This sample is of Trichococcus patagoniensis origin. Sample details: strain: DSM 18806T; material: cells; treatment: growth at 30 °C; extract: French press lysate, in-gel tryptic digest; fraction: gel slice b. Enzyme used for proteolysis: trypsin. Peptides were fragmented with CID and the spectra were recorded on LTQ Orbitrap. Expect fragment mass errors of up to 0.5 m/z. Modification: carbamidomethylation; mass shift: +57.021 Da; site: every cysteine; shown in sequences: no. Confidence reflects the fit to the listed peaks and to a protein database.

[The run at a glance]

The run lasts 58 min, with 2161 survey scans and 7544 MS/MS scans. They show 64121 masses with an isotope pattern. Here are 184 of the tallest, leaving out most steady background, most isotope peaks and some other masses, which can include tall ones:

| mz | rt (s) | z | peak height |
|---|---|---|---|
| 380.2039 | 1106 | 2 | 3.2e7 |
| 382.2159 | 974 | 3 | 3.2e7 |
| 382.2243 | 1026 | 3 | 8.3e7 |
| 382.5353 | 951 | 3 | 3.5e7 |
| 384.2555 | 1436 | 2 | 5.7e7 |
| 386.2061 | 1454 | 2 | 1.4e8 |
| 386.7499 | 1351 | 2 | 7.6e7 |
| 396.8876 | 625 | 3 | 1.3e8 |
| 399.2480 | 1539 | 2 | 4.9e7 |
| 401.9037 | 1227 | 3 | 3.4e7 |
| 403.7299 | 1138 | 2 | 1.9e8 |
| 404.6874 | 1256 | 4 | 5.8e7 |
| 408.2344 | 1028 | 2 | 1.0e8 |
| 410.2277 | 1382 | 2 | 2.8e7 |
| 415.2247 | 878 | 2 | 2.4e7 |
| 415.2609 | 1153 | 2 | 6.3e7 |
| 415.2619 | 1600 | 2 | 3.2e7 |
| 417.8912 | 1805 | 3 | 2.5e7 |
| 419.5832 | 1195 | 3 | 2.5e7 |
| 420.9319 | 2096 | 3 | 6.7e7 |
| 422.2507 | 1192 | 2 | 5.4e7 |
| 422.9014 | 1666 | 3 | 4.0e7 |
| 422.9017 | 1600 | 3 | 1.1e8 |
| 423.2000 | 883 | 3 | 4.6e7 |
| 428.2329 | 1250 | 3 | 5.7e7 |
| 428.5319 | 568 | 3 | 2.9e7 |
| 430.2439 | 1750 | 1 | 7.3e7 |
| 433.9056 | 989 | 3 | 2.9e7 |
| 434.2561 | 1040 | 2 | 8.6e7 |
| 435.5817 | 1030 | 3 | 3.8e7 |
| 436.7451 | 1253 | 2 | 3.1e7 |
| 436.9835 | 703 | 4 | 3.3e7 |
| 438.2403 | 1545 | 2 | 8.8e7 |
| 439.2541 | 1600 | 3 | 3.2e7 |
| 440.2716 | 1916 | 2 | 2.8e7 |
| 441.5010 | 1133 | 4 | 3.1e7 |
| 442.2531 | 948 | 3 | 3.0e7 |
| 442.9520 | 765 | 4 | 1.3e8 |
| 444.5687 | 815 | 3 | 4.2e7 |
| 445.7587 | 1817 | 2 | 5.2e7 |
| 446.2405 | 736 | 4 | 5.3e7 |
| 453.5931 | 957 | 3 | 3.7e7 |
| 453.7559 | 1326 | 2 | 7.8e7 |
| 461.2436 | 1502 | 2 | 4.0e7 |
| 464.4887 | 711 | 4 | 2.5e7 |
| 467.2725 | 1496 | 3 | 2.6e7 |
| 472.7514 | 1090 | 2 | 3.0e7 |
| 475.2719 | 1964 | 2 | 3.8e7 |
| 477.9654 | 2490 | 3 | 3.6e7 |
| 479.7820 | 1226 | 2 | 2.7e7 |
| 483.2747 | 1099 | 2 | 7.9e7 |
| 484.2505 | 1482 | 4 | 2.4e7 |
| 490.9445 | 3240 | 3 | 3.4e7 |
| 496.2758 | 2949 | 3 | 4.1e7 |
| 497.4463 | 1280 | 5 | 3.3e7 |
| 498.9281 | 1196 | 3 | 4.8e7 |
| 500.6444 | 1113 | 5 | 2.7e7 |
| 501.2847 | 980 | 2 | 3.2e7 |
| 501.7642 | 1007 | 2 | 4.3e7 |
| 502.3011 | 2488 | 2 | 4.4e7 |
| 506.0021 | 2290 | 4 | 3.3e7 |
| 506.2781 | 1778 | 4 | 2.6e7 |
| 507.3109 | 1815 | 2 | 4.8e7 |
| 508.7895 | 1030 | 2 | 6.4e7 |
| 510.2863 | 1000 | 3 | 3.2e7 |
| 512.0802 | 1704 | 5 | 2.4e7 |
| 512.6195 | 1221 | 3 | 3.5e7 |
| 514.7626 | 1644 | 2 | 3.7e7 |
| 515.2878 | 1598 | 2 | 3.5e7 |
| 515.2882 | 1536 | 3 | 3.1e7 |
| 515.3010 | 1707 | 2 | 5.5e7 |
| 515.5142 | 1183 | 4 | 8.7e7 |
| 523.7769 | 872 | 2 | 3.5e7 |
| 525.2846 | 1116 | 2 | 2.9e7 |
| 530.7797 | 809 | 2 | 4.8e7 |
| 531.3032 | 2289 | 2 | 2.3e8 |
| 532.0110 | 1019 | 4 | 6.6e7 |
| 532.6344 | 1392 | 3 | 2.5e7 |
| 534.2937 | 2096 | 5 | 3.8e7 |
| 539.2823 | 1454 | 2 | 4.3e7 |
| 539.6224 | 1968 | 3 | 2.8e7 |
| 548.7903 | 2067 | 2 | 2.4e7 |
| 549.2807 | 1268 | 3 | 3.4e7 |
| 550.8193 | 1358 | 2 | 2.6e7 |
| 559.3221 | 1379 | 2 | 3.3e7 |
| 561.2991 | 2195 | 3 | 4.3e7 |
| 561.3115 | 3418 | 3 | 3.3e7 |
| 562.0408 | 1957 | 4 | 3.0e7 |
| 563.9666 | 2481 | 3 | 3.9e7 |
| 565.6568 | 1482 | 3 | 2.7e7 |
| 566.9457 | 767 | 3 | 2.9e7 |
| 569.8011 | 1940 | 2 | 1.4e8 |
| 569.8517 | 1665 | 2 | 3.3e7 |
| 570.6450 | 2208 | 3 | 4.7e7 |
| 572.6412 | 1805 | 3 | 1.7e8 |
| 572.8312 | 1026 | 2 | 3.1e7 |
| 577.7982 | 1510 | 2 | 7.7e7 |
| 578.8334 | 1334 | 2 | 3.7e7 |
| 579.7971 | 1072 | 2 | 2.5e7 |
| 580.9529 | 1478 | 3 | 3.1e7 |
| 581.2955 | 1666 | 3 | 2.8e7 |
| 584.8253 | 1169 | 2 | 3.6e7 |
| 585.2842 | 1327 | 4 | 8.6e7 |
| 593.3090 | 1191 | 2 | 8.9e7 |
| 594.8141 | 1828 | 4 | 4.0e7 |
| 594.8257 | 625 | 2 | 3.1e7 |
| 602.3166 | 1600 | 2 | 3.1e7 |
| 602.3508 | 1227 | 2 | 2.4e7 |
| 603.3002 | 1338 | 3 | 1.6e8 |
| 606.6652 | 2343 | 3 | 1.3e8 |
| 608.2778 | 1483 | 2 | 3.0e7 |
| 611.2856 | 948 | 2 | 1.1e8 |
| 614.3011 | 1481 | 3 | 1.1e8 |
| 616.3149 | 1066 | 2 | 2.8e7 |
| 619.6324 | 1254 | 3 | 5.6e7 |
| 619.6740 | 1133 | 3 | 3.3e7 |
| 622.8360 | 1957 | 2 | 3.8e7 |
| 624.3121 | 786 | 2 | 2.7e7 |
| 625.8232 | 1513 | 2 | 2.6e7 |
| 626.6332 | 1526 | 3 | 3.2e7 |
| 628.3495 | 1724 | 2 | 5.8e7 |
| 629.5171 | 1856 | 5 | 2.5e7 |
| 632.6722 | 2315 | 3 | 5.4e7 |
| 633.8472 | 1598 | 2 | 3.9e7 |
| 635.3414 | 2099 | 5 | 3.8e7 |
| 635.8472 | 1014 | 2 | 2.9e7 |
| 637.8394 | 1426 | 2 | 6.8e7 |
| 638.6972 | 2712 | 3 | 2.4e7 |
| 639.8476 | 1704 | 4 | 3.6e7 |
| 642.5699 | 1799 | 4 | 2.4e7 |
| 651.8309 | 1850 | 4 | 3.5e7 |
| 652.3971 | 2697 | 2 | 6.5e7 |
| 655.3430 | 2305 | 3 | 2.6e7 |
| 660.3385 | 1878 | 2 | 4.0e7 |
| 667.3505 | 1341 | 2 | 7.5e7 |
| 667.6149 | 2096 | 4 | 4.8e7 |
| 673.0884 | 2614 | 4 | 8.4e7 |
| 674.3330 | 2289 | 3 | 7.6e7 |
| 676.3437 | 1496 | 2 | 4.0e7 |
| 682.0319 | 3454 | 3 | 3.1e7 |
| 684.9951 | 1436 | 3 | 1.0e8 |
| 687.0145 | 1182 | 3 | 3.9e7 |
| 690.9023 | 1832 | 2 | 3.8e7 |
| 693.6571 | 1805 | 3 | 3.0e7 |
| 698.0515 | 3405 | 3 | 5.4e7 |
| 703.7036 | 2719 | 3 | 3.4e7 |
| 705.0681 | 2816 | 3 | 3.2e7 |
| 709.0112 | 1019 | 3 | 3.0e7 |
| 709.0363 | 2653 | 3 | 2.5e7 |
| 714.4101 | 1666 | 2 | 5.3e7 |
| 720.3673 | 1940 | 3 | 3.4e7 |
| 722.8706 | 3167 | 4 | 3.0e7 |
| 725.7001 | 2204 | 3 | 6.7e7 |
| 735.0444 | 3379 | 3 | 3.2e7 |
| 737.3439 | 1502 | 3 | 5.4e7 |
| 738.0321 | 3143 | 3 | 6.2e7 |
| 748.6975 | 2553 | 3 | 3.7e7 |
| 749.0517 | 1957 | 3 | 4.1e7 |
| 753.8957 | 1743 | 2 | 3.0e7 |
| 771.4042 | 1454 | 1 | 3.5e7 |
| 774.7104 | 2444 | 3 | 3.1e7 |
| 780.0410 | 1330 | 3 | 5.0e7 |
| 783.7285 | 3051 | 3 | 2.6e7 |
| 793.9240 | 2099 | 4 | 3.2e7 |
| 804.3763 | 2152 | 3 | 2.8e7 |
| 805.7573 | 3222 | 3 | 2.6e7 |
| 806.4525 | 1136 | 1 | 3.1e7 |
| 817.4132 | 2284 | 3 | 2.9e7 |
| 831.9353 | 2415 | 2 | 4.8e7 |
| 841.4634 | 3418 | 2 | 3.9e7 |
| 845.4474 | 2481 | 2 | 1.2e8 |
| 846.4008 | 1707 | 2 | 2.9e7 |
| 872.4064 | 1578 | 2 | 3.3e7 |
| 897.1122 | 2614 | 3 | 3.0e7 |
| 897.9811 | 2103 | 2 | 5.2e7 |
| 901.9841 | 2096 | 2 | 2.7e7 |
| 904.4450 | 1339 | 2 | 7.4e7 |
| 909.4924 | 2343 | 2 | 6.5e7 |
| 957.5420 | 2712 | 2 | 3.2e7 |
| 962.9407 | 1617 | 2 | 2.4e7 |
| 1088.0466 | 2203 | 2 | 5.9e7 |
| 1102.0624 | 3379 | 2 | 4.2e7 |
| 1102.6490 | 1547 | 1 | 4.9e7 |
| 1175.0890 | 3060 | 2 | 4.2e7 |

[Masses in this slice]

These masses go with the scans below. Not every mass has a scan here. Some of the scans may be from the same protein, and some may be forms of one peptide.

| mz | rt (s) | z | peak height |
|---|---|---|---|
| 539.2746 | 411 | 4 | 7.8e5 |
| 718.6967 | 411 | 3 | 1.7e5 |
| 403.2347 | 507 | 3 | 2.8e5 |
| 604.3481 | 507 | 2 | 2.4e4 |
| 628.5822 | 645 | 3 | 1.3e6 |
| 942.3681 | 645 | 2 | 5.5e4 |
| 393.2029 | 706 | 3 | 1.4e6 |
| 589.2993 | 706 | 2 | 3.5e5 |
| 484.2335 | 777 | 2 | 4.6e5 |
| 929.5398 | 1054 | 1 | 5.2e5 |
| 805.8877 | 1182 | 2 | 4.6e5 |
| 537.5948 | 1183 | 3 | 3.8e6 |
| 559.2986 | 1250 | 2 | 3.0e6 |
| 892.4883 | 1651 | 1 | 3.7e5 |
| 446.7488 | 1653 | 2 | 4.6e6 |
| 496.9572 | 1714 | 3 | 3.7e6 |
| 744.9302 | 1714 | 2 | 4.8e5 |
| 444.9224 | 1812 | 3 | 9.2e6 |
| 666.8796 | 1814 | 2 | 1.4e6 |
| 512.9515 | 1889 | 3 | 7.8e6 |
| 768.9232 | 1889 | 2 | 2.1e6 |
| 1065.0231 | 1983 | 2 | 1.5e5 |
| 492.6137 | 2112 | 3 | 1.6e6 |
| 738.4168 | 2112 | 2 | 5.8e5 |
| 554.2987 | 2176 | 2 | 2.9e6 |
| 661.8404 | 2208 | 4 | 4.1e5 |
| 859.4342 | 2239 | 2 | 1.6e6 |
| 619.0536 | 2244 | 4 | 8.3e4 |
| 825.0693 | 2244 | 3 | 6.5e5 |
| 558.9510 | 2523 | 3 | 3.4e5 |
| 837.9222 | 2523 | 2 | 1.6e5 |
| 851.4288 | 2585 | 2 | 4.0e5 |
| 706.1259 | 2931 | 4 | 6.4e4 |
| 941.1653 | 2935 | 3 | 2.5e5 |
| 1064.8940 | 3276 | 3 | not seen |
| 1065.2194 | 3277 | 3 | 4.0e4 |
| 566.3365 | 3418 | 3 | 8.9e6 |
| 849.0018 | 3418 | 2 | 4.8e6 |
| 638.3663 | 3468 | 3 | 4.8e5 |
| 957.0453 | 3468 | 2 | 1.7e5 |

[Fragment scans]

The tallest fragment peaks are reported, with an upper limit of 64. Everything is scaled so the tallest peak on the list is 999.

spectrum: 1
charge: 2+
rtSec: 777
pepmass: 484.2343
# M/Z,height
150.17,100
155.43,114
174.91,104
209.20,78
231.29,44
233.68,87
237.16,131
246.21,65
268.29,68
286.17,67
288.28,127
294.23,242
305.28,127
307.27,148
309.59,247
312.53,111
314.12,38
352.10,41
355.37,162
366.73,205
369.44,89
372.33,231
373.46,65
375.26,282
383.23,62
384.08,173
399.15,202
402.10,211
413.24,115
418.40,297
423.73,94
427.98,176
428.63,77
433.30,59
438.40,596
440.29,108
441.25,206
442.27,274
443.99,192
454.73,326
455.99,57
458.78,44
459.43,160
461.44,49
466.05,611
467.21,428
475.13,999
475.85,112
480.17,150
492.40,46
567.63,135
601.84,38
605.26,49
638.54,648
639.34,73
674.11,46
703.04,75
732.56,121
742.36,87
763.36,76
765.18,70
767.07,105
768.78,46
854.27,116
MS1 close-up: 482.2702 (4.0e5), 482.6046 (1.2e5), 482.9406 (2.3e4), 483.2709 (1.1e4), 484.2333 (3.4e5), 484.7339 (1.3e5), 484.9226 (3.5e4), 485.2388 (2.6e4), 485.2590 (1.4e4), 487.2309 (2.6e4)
Peak annotations: 174.91: y1, 294.23: y2-H2O, 427.98: y6++, 638.54: y4, 639.34: y4 iso1, 854.27: y6
Top hit: LSEYYHR - near certain, 99%
Protein: Putative N6-adenine-specific DNA methylase (C8U37_10954, A0A2T5IKE1)

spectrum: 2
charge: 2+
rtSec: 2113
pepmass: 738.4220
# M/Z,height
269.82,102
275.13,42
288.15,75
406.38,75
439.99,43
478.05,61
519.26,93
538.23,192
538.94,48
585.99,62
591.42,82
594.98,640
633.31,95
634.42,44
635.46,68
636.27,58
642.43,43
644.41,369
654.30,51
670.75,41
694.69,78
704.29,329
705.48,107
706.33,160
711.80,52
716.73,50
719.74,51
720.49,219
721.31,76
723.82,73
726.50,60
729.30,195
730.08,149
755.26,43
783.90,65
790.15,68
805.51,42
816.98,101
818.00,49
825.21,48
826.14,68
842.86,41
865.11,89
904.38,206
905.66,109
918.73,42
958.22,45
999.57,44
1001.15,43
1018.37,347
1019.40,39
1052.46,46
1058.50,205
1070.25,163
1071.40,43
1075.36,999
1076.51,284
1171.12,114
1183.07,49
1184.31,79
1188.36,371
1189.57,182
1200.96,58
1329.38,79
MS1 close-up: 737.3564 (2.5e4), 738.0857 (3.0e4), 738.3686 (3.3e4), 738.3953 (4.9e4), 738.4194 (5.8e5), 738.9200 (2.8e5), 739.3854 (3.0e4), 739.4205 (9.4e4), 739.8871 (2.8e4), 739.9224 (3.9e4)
Peak annotations: 269.82: b3-H2O, 275.13: y2, 288.15: b3, 439.99: b5-H2O, 519.26: y4, 538.23: y10++, 594.98: y11++, 633.31: y5, 634.42: y5 iso1, 644.41: y12++, 694.69: y13++, 704.29: y6, 705.48: y6 iso1, 729.30: precursor-H2O++, 755.26: b8-NH3, 825.21: b9-H2O, 826.14: b9-NH3, 904.38: y8, 1018.37: y9, 1019.40: y9 iso1, 1052.46: b11-H2O, 1058.50: y10-NH3, 1070.25: b11, 1071.40: b11 iso1, 1075.36: y10, 1076.51: y10 iso1, 1184.31: b12-NH3, 1188.36: y11, 1329.38: b13
Top hit: STVIGNSLANIMKK - near certain, 99%
Protein: Arginine--tRNA ligase (argS, A0A2T5IM40)

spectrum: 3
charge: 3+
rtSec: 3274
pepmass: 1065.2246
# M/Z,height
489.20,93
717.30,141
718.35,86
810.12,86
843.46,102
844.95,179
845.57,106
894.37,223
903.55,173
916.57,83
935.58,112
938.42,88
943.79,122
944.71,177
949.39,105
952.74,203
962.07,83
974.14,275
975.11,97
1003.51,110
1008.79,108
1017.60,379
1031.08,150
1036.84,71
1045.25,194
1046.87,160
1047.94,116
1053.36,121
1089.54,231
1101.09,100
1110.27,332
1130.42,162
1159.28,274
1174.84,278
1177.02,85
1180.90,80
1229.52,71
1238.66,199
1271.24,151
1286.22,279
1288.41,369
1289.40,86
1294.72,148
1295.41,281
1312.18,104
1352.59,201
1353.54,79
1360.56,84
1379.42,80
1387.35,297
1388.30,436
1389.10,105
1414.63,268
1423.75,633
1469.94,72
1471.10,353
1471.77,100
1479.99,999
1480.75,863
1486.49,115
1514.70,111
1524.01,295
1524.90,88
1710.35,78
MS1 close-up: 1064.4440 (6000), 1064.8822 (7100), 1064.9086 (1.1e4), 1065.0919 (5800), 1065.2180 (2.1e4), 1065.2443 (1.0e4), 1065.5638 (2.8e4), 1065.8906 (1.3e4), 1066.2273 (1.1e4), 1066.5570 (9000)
Peak annotations: 489.20: y5, 717.30: y7, 718.35: y7 iso1, 894.37: b17-H2O++, 903.55: b17++, 916.57: y17++, 952.74: b18++ or y18++, 974.14: y9, 975.11: y9 iso1, 1017.60: b19++, 1045.25: y10, 1110.27: b21++, 1130.42: y22++, 1159.28: y11, 1174.84: b22++, 1229.52: b23-H2O++, 1238.66: b23++, 1288.41: y12, 1295.41: b24++, 1352.59: b25++, 1360.56: b13, 1387.35: y13, 1388.30: b26++, 1414.63: b27-H2O++, 1423.75: b27++, 1471.10: b28-H2O++, 1479.99: b28++, 1486.49: y14, 1514.70: b29-H2O++
Top hit: EKEFLQSAGVSIAQFAVVENAEQLDAAISK at M+1 - near certain, 99%
Protein: N5-carboxyaminoimidazole ribonucleotide synthase (purK, A0A2T5IIL4)

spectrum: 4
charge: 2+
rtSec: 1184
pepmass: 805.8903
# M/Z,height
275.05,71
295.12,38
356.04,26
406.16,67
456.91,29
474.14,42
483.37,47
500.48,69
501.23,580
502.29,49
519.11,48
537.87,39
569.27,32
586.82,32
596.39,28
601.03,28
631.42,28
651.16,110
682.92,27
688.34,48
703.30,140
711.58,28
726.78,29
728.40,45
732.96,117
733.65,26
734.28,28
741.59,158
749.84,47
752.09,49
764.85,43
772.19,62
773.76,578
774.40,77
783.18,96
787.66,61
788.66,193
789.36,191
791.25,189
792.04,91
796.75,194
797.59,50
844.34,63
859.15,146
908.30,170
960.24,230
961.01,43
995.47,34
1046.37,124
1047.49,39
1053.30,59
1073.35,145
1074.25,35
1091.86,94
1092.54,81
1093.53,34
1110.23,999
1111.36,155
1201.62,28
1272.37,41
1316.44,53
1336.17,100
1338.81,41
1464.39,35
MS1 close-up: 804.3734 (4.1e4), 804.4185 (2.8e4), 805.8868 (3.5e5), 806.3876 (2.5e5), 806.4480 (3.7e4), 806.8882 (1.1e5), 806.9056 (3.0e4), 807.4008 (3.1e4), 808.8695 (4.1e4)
Peak annotations: 275.05: y2, 295.12: b2, 501.23: y4, 502.29: y4 iso1, 651.16: b5, 703.30: y6, 734.28: b6-H2O, 752.09: b6, 791.25: b7-H2O, 796.75: precursor-H2O++, 859.15: y8, 908.30: b8, 960.24: y9, 995.47: b9, 1073.35: y10, 1074.25: y10 iso1, 1092.54: b10-H2O, 1093.53: b10-H2O iso1, 1110.23: b10, 1111.36: b10 iso1, 1201.62: y11, 1316.44: y12, 1464.39: b13
Top hit: FM(ox)DKLTGVSDPEQK - near certain, 99%
Protein: GMP synthase [glutamine-hydrolyzing] (guaA, A0A2T5IMV0)

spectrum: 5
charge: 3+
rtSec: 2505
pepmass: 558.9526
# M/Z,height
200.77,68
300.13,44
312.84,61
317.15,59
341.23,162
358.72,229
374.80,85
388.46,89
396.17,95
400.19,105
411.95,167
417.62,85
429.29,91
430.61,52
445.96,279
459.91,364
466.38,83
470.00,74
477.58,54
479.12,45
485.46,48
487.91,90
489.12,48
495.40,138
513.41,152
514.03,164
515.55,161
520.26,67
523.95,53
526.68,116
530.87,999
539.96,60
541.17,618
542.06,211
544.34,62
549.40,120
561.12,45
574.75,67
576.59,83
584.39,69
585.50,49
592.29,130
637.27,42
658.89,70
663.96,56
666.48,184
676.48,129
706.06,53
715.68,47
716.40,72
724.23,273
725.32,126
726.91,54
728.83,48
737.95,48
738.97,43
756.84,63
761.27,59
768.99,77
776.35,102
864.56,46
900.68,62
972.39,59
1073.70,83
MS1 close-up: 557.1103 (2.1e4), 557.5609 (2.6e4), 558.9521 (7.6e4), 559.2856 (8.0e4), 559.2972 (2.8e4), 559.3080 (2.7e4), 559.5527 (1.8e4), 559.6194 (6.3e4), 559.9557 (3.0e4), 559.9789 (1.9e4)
Peak annotations: 411.95: y10+++, 459.91: y7++ or b8++, 666.48: y11++, 724.23: y12++
Top hit: IDDVIEAYHMVEIK - very likely, 90%
Protein: Translation initiation factor IF-2 (infB, A0A2T5IKA0)

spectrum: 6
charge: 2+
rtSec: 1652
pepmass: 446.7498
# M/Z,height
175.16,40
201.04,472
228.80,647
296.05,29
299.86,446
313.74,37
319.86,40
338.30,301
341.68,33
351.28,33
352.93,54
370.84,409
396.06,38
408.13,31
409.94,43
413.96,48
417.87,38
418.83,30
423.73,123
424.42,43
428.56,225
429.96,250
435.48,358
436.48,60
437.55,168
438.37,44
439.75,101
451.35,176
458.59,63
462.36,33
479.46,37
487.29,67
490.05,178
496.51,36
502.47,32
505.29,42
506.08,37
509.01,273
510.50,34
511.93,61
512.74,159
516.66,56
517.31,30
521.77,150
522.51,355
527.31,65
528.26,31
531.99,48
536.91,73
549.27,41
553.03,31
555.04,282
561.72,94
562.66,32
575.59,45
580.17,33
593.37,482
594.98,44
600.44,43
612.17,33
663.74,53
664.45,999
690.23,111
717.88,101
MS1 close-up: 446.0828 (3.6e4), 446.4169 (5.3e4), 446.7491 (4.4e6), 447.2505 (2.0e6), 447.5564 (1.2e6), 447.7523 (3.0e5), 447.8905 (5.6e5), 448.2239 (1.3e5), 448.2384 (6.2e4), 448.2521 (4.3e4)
Peak annotations: 201.04: a2, 228.80: b2, 299.86: b3, 338.30: y2, 370.84: b4, 437.55: precursor-H2O++, 451.35: y3, 522.51: y4, 555.04: b6, 593.37: y5, 664.45: y6, 690.23: a7
Top hit: DLAAAIYR - near certain, 99%
Protein: Arginine--tRNA ligase (argS, A0A2T5IM40)

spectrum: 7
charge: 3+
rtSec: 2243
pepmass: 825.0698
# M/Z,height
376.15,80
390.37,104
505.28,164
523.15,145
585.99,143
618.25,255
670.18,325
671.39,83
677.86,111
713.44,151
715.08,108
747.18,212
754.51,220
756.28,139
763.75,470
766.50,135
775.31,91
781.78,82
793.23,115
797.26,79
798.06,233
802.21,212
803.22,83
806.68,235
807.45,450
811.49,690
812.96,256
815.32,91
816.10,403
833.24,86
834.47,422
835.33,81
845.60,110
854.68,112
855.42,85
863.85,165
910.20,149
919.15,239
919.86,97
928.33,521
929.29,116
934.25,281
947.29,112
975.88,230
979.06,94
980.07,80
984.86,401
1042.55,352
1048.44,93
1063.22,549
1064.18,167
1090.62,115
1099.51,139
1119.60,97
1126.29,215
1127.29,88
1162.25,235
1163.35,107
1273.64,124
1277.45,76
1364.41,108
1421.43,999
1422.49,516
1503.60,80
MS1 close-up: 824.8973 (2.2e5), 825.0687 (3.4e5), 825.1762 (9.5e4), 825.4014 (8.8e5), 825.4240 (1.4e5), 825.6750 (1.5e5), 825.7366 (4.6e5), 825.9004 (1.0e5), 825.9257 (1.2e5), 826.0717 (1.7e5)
Peak annotations: 390.37: y3, 505.28: y4, 618.25: y5, 677.86: b12++, 713.44: b13++, 747.18: y6, 763.75: b14++, 766.50: b7, 811.49: b15-H2O++, 834.47: y7, 835.33: y7 iso1, 863.85: b16++, 928.33: b17++, 947.29: y8, 975.88: b18-H2O++, 984.86: b18++, 1042.55: b19++, 1048.44: y9, 1090.62: b20-H2O++, 1099.51: b20++, 1119.60: y10
Top hit: MGHITILTDDQEATLSEIDNTR - very likely, 90%
Protein: N5-carboxyaminoimidazole ribonucleotide synthase (purK, A0A2T5IIL4)

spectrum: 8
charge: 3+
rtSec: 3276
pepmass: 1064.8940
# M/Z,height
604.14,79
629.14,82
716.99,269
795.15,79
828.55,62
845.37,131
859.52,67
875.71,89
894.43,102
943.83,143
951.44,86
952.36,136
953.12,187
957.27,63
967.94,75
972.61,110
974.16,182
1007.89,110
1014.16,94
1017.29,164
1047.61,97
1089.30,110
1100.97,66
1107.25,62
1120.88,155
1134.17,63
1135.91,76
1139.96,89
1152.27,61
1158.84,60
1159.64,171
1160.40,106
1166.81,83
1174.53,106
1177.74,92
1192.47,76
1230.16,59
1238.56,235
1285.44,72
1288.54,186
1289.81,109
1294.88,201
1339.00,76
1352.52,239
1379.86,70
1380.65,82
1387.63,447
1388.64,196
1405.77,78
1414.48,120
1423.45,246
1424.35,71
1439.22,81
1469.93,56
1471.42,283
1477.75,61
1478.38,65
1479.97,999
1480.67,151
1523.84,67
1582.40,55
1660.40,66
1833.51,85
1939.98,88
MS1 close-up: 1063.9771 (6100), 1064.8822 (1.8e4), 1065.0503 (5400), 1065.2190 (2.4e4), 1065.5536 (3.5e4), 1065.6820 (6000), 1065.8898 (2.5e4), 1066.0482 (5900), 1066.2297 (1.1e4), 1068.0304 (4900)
Peak annotations: 604.14: y6, 629.14: b5-H2O, 845.37: y8, 894.43: b17-H2O++, 952.36: y18++, 953.12: b18++, 957.27: y9-NH3, 1017.29: b19++, 1089.30: b10, 1100.97: b21-H2O++, 1159.64: y11, 1174.53: b22++, 1238.56: b23++, 1288.54: y12, 1289.81: b12, 1294.88: b24++, 1352.52: b25++, 1387.63: y13, 1388.64: y13 iso1, 1423.45: b27++, 1479.97: b28++
Top hit: EKEFLQSAGVSIAQFAVVENAEQLDAAISK - very likely, 90%
Protein: N5-carboxyaminoimidazole ribonucleotide synthase (purK, A0A2T5IIL4)

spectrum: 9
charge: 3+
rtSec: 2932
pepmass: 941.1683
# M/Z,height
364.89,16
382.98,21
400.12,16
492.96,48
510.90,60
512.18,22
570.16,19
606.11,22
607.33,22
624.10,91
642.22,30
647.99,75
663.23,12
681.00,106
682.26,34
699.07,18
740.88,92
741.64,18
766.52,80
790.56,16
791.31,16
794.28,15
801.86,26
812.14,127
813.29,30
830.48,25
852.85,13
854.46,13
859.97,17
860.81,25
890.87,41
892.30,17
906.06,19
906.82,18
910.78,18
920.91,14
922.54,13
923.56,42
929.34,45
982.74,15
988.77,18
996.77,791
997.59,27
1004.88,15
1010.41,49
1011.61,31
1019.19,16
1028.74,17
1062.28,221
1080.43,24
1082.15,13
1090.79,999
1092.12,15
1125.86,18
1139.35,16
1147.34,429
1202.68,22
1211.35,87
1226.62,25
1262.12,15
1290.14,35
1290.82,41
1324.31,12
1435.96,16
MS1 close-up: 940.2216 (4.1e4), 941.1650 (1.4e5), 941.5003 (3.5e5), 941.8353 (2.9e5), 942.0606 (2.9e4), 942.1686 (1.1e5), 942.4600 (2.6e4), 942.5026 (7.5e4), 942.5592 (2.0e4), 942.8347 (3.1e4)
Peak annotations: 382.98: b4-H2O, 512.18: b5-NH3, 624.10: b6-H2O, 642.22: b6, 647.99: y12++, 682.26: b7-NH3, 740.88: y13++, 766.52: y8, 812.14: b8-H2O, 830.48: b8, 996.77: y18++, 1010.41: y10, 1011.61: y10 iso1, 1062.28: y19++, 1090.79: y20++, 1147.34: y21++, 1211.35: y22++, 1290.14: y24++
Top hit: ELGTQLGMPDSIVWRQPFPGPGLGIR - near certain, 99%
Protein: GMP synthase [glutamine-hydrolyzing] (guaA, A0A2T5IMV0)

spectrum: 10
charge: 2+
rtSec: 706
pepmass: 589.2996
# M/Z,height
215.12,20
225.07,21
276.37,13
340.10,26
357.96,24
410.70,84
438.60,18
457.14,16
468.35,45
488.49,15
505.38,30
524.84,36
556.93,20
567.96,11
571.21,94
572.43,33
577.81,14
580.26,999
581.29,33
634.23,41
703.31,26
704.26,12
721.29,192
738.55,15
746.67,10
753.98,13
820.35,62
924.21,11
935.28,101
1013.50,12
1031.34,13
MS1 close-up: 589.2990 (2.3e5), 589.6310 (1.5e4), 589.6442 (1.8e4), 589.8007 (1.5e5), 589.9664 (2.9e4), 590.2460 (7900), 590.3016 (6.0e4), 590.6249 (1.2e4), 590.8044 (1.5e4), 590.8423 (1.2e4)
Peak annotations: 215.12: a2, 225.07: b2-H2O, 340.10: b3-H2O, 357.96: b3, 410.70: y7++, 457.14: b4, 468.35: y8++, 505.38: y4, 524.84: y9++, 580.26: precursor-H2O++, 634.23: y5, 703.31: y6-H2O, 721.29: y6, 820.35: y7, 935.28: y8
Top hit: ELDVSETKEK - near certain, 99%
Protein: Putative N6-adenine-specific DNA methylase (C8U37_10954, A0A2T5IKE1)

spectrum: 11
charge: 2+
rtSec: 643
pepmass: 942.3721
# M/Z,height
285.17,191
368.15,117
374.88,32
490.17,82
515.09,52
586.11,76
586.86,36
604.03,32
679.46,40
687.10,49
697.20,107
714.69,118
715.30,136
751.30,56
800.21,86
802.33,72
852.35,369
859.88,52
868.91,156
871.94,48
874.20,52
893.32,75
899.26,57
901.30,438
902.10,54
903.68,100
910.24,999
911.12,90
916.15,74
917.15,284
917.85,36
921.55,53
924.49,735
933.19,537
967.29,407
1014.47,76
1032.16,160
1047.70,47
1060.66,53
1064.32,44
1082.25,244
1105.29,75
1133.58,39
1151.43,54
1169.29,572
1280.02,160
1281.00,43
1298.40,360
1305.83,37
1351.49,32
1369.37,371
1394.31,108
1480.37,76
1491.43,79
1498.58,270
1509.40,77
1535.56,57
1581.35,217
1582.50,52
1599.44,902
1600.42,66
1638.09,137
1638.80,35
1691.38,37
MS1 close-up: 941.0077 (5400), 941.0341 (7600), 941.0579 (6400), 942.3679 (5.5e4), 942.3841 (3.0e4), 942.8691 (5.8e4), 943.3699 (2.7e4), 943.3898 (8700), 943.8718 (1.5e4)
Peak annotations: 285.17: b2, 368.15: b3-H2O, 374.88: y3, 490.17: y4, 515.09: b4, 604.03: y5, 687.10: a6, 697.20: b6-H2O, 715.30: b6, 751.30: y6, 800.21: y14++, 802.33: b7, 852.35: y7, 868.91: y15++, 899.26: b8-H2O, 917.15: b8, 933.19: precursor-H2O++, 967.29: y8, 1032.16: b9, 1064.32: y9-H2O, 1082.25: y9, 1105.29: a10, 1151.43: y10-H2O, 1169.29: y10, 1298.40: y11, 1351.49: y12-H2O, 1369.37: y12, 1394.31: b12, 1480.37: y13-H2O, 1491.43: b13-H2O, 1498.58: y13, 1509.40: b13, 1581.35: y14-H2O, 1599.44: y14, 1600.42: y14 iso1, 1691.38: b15-H2O
Top hit: FHTEAESDDTM(ox)NDEAR - near certain, 99%
Protein: Arginine--tRNA ligase (argS, A0A2T5IM40)

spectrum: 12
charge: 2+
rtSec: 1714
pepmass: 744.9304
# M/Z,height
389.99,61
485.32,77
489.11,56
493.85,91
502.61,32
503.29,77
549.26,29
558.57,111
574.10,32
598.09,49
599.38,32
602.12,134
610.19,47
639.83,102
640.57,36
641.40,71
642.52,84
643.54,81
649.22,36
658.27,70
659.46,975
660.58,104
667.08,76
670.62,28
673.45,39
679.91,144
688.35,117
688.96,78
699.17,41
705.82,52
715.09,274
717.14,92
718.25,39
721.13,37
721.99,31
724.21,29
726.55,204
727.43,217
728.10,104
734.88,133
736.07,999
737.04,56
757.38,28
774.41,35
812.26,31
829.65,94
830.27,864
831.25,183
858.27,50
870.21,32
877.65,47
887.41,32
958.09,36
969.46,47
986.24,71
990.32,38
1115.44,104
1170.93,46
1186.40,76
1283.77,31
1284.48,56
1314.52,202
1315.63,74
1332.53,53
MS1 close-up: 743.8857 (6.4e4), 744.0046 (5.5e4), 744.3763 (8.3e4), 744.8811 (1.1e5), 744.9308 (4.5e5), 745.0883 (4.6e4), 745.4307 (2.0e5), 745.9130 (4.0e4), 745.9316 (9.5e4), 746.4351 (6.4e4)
Peak annotations: 493.85: y8++, 558.57: y9++, 574.10: a5, 602.12: b5, 639.83: y10++, 659.46: y5, 660.58: y5 iso1, 688.35: y11++, 715.09: b6, 736.07: precursor-H2O++, 774.41: y6, 812.26: b7-H2O, 830.27: b7, 831.25: b7 iso1, 887.41: y7, 969.46: y8-NH3, 1115.44: y9, 1314.52: b11, 1315.63: b11 iso1
Top hit: IPYEVLDKISRR - near certain, 99%
Protein: GMP synthase [glutamine-hydrolyzing] (guaA, A0A2T5IMV0)

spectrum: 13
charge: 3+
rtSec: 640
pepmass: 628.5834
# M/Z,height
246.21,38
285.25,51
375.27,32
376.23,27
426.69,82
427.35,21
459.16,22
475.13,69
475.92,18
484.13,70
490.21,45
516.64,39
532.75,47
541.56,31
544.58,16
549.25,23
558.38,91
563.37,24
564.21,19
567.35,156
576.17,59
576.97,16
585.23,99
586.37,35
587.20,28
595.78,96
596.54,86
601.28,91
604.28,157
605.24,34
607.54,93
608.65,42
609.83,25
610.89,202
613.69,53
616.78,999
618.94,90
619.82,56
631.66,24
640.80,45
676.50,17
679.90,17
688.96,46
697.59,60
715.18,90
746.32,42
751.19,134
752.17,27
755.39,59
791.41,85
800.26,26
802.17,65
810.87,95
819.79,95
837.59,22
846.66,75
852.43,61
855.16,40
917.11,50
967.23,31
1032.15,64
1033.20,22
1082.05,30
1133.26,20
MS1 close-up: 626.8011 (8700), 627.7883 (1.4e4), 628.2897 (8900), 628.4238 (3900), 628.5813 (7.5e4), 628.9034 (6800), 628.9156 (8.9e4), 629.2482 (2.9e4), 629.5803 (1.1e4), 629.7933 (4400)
Same neutral mass as scan 11, at another charge and at about the same time. Shared peaks include that scan's b9, y3, y4, y5, y6, y7, y8 and y14++.
Peak annotations: 375.27: y3, 426.69: y7++, 459.16: b8++, 484.13: y8++, 490.21: y4, 516.64: b9++, 541.56: y9++, 558.38: b10-H2O++, 567.35: b10++, 585.23: y10++, 604.28: y5, 605.24: y5 iso1, 715.18: b6, 751.19: y6, 752.17: y6 iso1, 755.39: b13++, 791.41: y14-H2O++, 800.26: y14++, 802.17: b7, 810.87: b14-H2O++, 819.79: b14++, 852.43: y7, 967.23: y8, 1032.15: b9, 1033.20: b9 iso1, 1133.26: b10
Top hit: FHTEAESDDTM(ox)NDEAR - near certain, 99%
Protein: Arginine--tRNA ligase (argS, A0A2T5IM40)

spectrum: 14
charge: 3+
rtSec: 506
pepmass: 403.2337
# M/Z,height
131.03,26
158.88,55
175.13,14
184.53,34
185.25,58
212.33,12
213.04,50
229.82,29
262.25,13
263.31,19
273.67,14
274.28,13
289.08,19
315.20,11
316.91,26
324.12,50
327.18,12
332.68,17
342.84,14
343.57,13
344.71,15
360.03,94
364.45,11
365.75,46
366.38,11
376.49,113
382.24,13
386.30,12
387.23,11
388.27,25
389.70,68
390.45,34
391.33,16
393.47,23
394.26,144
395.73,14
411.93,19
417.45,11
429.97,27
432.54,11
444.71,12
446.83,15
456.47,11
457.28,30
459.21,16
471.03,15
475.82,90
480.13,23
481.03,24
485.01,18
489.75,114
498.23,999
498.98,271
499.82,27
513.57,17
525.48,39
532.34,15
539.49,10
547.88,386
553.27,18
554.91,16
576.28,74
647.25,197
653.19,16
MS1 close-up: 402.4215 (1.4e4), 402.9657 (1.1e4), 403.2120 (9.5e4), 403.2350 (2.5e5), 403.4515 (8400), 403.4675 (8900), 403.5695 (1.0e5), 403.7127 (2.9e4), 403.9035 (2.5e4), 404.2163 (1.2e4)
Peak annotations: 185.25: a2, 213.04: b2, 376.49: y6++, 388.27: y3, 489.75: y8-NH3++ or y8-H2O++, 498.23: y8++, 525.48: y4, 547.88: y9++
Top hit: IVNEVKHVNR - near certain, 99%
Protein: GMP synthase [glutamine-hydrolyzing] (guaA, A0A2T5IMV0)

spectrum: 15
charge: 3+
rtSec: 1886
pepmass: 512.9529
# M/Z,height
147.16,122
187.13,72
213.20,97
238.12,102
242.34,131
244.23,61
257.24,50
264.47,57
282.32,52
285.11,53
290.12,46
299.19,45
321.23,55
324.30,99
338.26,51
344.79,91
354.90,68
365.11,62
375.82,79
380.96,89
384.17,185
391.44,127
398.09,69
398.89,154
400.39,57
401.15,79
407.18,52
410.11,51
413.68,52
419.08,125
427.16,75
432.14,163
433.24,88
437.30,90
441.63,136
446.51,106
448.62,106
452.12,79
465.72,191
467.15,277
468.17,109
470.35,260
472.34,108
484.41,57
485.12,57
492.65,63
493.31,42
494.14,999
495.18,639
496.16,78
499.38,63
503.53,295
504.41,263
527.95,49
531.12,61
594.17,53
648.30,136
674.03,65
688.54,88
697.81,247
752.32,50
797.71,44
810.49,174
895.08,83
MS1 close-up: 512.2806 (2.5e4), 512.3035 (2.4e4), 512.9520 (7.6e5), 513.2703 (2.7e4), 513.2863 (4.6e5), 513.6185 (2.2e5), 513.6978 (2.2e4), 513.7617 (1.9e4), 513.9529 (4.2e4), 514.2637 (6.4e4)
Peak annotations: 147.16: y1, 242.34: b3, 465.72: y13+++, 648.30: y12++, 697.81: y13++
Top hit: AAVTNAVLHEIAAEK - very likely, 90%
Protein: Arginine--tRNA ligase (argS, A0A2T5IM40)

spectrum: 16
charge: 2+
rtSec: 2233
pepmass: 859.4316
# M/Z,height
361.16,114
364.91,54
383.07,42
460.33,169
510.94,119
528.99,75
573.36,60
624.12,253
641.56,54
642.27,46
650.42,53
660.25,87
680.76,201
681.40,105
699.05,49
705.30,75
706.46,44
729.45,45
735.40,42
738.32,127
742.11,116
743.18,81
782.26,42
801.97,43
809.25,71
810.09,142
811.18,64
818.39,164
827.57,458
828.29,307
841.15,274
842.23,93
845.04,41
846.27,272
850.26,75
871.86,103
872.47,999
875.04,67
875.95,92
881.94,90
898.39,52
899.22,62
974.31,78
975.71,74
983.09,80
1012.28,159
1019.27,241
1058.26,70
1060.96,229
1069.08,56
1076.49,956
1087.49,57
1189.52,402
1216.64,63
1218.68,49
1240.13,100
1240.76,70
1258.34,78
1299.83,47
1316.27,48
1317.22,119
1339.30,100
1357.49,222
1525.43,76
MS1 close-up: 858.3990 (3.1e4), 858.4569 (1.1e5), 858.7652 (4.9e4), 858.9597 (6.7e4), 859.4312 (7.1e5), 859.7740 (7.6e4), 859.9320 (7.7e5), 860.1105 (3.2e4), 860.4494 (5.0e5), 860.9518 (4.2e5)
Peak annotations: 361.16: y2, 383.07: b4-H2O, 460.33: y3, 528.99: b5, 573.36: y4, 624.12: b6-H2O, 660.25: y5, 681.40: b7-H2O, 738.32: y13++, 818.39: a8, 828.29: b8-H2O, 846.27: b8, 850.26: precursor-H2O++, 872.47: y7, 1019.27: y8, 1076.49: y9, 1189.52: y10, 1258.34: b12, 1357.49: b13
Top hit: ELGTQLGM(ox)PDSIVWR - near certain, 99%
Protein: GMP synthase [glutamine-hydrolyzing] (guaA, A0A2T5IMV0)

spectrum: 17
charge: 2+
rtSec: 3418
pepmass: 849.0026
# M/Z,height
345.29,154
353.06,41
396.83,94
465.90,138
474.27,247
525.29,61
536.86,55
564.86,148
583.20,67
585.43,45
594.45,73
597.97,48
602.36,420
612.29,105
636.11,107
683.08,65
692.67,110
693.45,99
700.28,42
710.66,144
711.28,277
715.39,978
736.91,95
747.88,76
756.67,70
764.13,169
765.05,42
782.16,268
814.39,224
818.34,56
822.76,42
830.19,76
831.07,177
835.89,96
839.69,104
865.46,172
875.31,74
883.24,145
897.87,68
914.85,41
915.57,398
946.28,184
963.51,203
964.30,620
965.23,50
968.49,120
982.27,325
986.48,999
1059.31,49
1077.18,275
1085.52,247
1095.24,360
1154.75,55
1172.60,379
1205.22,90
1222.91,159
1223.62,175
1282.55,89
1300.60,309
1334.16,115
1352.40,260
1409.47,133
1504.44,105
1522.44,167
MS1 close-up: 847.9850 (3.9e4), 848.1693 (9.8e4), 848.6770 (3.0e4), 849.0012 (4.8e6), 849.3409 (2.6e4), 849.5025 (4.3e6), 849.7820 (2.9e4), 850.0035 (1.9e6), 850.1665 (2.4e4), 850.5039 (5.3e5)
Peak annotations: 345.29: y3, 474.27: y4, 525.29: b5, 594.45: b6-H2O, 602.36: y5, 612.29: b6, 700.28: y13++, 711.28: b7, 715.39: y6, 747.88: y14-H2O++, 782.16: b8, 814.39: y7, 839.69: precursor-H2O++, 865.46: b9-H2O, 883.24: b9, 915.57: y8, 968.49: y9-H2O, 982.27: b10, 986.48: y9, 1085.52: y10, 1154.75: y11-H2O, 1172.60: y11, 1223.62: b12, 1282.55: y12-H2O, 1300.60: y12, 1409.47: b14
Top hit: LALVQSVATVLQEGLR - near certain, 99%
Protein: Arginine--tRNA ligase (argS, A0A2T5IM40)

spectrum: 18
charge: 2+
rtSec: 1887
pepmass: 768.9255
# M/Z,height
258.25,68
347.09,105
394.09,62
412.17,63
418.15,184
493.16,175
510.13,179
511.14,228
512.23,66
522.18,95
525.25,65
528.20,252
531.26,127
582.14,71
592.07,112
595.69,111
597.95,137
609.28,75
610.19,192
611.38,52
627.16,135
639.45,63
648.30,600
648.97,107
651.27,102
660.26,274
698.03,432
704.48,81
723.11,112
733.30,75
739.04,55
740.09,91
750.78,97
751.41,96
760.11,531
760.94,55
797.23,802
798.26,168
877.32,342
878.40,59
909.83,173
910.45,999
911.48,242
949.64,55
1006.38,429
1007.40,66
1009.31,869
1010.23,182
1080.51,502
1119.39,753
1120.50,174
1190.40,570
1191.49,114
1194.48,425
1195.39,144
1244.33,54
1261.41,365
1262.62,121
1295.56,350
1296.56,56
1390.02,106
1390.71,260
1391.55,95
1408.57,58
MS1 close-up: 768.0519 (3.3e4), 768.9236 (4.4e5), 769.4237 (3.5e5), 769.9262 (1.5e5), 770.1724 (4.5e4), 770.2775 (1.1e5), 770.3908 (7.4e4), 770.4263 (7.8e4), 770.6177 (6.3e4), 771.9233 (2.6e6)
Peak annotations: 347.09: y3, 418.15: y4, 510.13: b6-H2O, 511.14: b6-NH3, 512.23: b6-NH3 iso1, 528.20: b6, 531.26: y5, 595.69: b12++, 597.95: y11++, 609.28: b7-H2O, 610.19: b7-NH3, 611.38: b7-NH3 iso1, 627.16: b7, 639.45: y12-H2O++, 648.30: y12++, 660.26: y6, 698.03: y13++, 733.30: y14++, 740.09: b8, 760.11: precursor-H2O++, 797.23: y7, 798.26: y7 iso1, 877.32: b9, 878.40: b9 iso1, 910.45: y8, 911.48: y8 iso1, 1006.38: b10, 1007.40: b10 iso1, 1009.31: y9, 1010.23: y9 iso1, 1080.51: y10, 1119.39: b11, 1120.50: b11 iso1, 1190.40: b12, 1191.49: b12 iso1, 1194.48: y11, 1195.39: y11 iso1, 1244.33: b13-NH3, 1261.41: b13, 1295.56: y12, 1296.56: y12 iso1, 1390.71: b14, 1391.55: b14 iso1
Top hit: AAVTNAVLHEIAAEK - near certain, 99%
Protein: Arginine--tRNA ligase (argS, A0A2T5IM40)

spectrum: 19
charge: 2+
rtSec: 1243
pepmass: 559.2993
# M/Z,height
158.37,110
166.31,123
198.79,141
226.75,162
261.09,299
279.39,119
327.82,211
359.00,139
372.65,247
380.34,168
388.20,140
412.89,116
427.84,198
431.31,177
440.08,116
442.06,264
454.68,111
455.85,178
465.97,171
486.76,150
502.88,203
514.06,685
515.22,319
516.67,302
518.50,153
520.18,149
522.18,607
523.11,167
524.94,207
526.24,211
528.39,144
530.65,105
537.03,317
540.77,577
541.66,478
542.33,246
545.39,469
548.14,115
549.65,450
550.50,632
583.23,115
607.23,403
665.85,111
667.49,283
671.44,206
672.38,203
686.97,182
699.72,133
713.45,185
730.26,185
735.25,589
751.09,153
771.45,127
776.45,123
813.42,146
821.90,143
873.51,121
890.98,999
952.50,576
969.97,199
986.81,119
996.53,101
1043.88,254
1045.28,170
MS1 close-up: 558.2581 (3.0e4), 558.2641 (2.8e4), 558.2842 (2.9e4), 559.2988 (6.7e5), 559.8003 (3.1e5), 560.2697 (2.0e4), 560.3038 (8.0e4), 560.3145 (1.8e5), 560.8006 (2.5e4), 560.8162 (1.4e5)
Peak annotations: 502.88: y9++, 520.18: y4, 550.50: precursor-H2O++, 607.23: y5, 735.25: y6, 952.50: b9
Top hit: LLGVQSPEKM(ox) - very likely, 95%
Protein: Arginine--tRNA ligase (argS, A0A2T5IM40)

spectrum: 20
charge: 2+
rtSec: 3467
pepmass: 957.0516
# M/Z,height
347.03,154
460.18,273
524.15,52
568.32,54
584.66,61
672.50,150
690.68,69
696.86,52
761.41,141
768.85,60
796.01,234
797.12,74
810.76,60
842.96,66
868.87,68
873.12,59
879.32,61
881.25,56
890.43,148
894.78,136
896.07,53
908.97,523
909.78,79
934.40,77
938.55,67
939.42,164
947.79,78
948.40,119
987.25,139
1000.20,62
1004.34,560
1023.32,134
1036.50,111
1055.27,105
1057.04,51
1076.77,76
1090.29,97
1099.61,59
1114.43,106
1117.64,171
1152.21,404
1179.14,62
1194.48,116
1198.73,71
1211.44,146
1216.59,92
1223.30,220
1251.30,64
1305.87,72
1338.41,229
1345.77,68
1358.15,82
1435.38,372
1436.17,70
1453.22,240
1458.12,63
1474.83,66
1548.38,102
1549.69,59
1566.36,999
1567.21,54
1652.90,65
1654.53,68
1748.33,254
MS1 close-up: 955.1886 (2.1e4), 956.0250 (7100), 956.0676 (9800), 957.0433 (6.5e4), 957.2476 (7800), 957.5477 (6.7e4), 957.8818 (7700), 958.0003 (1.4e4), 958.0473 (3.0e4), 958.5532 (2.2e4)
Peak annotations: 347.03: y3, 460.18: y4, 568.32: b5, 761.41: y7, 796.01: b7, 797.12: b7 iso1, 890.43: y8, 947.79: precursor-H2O++, 987.25: y9-NH3, 1004.34: y9, 1023.32: b9, 1099.61: y10-H2O, 1117.64: y10, 1152.21: b10, 1216.59: y11, 1223.30: b11, 1549.69: b14-NH3, 1566.36: b14, 1567.21: b14 iso1
Top hit: VILLEEVLNEATELSLK - near certain, 99%
Protein: Arginine--tRNA ligase (argS, A0A2T5IM40)

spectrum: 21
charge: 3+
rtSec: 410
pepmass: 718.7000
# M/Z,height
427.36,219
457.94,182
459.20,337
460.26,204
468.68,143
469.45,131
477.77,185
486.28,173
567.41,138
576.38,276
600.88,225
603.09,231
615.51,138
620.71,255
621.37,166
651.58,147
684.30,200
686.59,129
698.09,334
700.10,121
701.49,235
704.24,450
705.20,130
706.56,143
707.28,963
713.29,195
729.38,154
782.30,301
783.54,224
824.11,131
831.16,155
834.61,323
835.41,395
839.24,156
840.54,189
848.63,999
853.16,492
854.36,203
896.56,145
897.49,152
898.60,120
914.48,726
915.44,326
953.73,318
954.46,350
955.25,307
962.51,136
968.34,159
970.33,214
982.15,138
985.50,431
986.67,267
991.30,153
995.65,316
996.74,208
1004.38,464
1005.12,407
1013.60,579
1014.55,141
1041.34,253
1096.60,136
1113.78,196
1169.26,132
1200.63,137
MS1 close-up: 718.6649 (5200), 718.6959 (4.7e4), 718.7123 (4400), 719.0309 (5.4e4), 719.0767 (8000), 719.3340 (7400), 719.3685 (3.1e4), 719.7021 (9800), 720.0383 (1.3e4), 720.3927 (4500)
Peak annotations: 427.36: b8++, 459.20: y4, 477.77: b9++, 486.28: b4, 576.38: b11-H2O++, 600.88: y11++, 620.71: b12++, 651.58: y12++, 704.24: b14-H2O++, 713.29: b14++, 729.38: y6, 782.30: b7, 835.41: y16++ or b8-H2O, 848.63: b16++, 914.48: y8, 915.44: y8 iso1, 953.73: b18++, 954.46: b9, 985.50: y9, 986.67: y9 iso1, 1004.38: b19++, 1200.63: y11
Top hit: NTNRPAQATSQAGQNRPNTK - near certain, 99%
Protein: Translation initiation factor IF-2 (infB, A0A2T5IKA0)

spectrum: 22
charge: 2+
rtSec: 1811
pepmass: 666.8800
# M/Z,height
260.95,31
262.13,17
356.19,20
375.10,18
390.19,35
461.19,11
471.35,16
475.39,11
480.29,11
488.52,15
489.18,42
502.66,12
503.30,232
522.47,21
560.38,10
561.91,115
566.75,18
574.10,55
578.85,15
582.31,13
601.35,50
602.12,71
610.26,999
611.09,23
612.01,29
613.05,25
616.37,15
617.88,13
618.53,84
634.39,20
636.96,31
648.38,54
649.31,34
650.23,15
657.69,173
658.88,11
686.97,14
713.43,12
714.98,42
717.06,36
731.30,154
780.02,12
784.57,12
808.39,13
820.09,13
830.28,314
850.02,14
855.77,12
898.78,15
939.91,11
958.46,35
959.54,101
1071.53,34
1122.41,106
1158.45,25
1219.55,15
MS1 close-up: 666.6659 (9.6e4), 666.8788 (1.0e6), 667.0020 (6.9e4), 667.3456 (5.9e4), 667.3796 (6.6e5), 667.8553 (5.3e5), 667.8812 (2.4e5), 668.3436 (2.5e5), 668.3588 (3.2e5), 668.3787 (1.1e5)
Relative to scan 12, the neutral mass is about 156.10 Da lighter. The peaks in common include scan 12's b5. Shifted by that mass: that scan's b11 to 1158.45 (b10 here), y5 to 503.30 (y4 here), y6 to 618.53 (y5 here), y7 to 731.30 (y6 here), y9 to 959.54 (y8 here).
Peak annotations: 356.19: b3-H2O, 503.30: y4, 561.91: y9++, 574.10: a5, 602.12: b5, 610.26: y10++, 618.53: y5, 657.69: precursor-H2O++, 731.30: y6, 830.28: y7 or b7, 958.46: b8, 959.54: y8, 1071.53: b9, 1122.41: y9, 1158.45: b10
Top hit: IPYEVLDKISR - near certain, 99%
Protein: GMP synthase [glutamine-hydrolyzing] (guaA, A0A2T5IMV0)

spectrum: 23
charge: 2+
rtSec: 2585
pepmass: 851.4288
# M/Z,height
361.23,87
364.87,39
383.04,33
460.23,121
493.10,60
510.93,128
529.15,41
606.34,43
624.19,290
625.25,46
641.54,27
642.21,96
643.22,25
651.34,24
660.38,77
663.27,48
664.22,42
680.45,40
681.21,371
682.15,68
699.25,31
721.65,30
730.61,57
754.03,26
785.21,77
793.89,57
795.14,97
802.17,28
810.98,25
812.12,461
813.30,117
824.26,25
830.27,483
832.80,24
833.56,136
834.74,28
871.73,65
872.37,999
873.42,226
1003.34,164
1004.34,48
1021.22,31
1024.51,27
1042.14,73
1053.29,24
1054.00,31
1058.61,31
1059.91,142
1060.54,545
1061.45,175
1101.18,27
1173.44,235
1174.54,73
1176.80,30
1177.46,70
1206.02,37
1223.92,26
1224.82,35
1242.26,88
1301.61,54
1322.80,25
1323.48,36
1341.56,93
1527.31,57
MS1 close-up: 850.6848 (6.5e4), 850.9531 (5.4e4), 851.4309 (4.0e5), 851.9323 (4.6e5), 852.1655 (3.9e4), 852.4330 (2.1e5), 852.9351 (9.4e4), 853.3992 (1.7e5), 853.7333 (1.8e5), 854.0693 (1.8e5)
Against scan 16, the neutral mass is about 16.01 Da lighter. Recurring here: that scan's b5, y2, y3, y5 and y7. Shifted by that mass: that scan's b8 to 830.27, b12 to 1242.26, b13 to 1341.56, y8 to 1003.34, y9 to 1060.54.
Peak annotations: 361.23: y2, 383.04: b4-H2O, 460.23: y3, 510.93: b5-H2O, 529.15: b5, 624.19: b6-H2O, 642.21: b6, 651.34: y11++, 660.38: y5, 681.21: b7-H2O, 699.25: b7, 812.12: b8-H2O, 830.27: b8, 872.37: y7, 873.42: y7 iso1, 1003.34: y8, 1004.34: y8 iso1, 1024.51: b10-H2O, 1060.54: y9, 1061.45: y9 iso1, 1173.44: y10, 1174.54: y10 iso1, 1242.26: b12, 1301.61: y11, 1323.48: b13-H2O, 1341.56: b13
Top hit: ELGTQLGMPDSIVWR - very likely, 90%
Protein: GMP synthase [glutamine-hydrolyzing] (guaA, A0A2T5IMV0)

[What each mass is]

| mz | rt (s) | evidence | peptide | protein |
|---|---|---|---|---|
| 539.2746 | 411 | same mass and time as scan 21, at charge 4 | NTNRPAQATSQAGQNRPNTK | infB |
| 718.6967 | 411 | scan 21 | NTNRPAQATSQAGQNRPNTK | infB |
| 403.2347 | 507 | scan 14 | IVNEVKHVNR | guaA |
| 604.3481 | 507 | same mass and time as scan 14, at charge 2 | IVNEVKHVNR | guaA |
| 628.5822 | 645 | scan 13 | FHTEAESDDTM(ox)NDEAR | argS |
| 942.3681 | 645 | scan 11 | FHTEAESDDTM(ox)NDEAR | argS |
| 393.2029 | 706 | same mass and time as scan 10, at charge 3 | ELDVSETKEK | Putative N6-adenine-specific DNA methylase (A0A2T5IKE1) |
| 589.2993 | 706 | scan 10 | ELDVSETKEK | Putative N6-adenine-specific DNA methylase (A0A2T5IKE1) |
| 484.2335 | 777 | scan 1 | LSEYYHR | Putative N6-adenine-specific DNA methylase (A0A2T5IKE1) |
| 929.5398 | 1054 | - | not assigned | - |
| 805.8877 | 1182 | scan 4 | FM(ox)DKLTGVSDPEQK | guaA |
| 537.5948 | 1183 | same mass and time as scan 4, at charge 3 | FM(ox)DKLTGVSDPEQK | guaA |
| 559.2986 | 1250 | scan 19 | LLGVQSPEKM(ox) | argS |
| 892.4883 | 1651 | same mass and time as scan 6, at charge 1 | DLAAAIYR | argS |
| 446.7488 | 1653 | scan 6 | DLAAAIYR | argS |
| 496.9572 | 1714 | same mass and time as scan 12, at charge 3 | IPYEVLDKISRR | guaA |
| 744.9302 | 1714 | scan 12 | IPYEVLDKISRR | guaA |
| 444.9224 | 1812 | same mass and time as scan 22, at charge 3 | IPYEVLDKISR | guaA |
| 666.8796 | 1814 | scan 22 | IPYEVLDKISR | guaA |
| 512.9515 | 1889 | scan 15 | AAVTNAVLHEIAAEK | argS |
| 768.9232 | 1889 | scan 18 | AAVTNAVLHEIAAEK | argS |
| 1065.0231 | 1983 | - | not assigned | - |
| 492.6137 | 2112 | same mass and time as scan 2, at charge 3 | STVIGNSLANIMKK | argS |
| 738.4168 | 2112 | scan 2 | STVIGNSLANIMKK | argS |
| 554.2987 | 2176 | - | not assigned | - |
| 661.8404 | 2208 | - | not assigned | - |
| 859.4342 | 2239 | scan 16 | ELGTQLGM(ox)PDSIVWR | guaA |
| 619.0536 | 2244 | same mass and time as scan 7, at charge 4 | MGHITILTDDQEATLSEIDNTR | purK |
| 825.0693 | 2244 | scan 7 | MGHITILTDDQEATLSEIDNTR | purK |
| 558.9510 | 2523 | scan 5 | IDDVIEAYHMVEIK | infB |
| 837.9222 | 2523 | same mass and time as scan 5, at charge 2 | IDDVIEAYHMVEIK | infB |
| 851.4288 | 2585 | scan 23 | ELGTQLGMPDSIVWR | guaA |
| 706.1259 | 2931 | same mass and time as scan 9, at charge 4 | ELGTQLGMPDSIVWRQPFPGPGLGIR | guaA |
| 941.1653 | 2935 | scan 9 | ELGTQLGMPDSIVWRQPFPGPGLGIR | guaA |
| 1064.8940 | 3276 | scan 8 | EKEFLQSAGVSIAQFAVVENAEQLDAAISK | purK |
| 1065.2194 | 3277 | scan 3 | EKEFLQSAGVSIAQFAVVENAEQLDAAISK at M+1 | purK |
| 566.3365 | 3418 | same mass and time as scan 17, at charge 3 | LALVQSVATVLQEGLR | argS |
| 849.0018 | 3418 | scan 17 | LALVQSVATVLQEGLR | argS |
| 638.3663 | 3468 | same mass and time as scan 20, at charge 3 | VILLEEVLNEATELSLK | argS |
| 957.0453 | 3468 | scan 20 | VILLEEVLNEATELSLK | argS |

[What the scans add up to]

- Scans 1 and 10: 2 peptides of Putative N6-adenine-specific DNA methylase (C8U37_10954, A0A2T5IKE1). These scans cover residues 121-127 and 381-390 of its 390 residues.
- Scans 2, 6, 11, 13, 15, 17, 18, 19 and 20: 7 peptides of Arginine--tRNA ligase (argS, A0A2T5IM40). These scans cover residues 87-101, 135-148, 197-212, 311-318, 379-395 and 540-565 of its 565 residues.
- Scans 3, 7 and 8: 2 peptides of N5-carboxyaminoimidazole ribonucleotide synthase (purK, A0A2T5IIL4). These scans cover residues 113-142 and 352-373 of its 380 residues.
- Scans 4, 9, 12, 14, 16, 22 and 23: 6 peptides of GMP synthase [glutamine-hydrolyzing] (guaA, A0A2T5IMV0). These scans cover residues 289-302, 378-403 and 480-501 of its 517 residues.
- Scans 5 and 21: 2 peptides of Translation initiation factor IF-2 (infB, A0A2T5IKA0). These scans cover residues 128-147 and 803-816 of its 817 residues.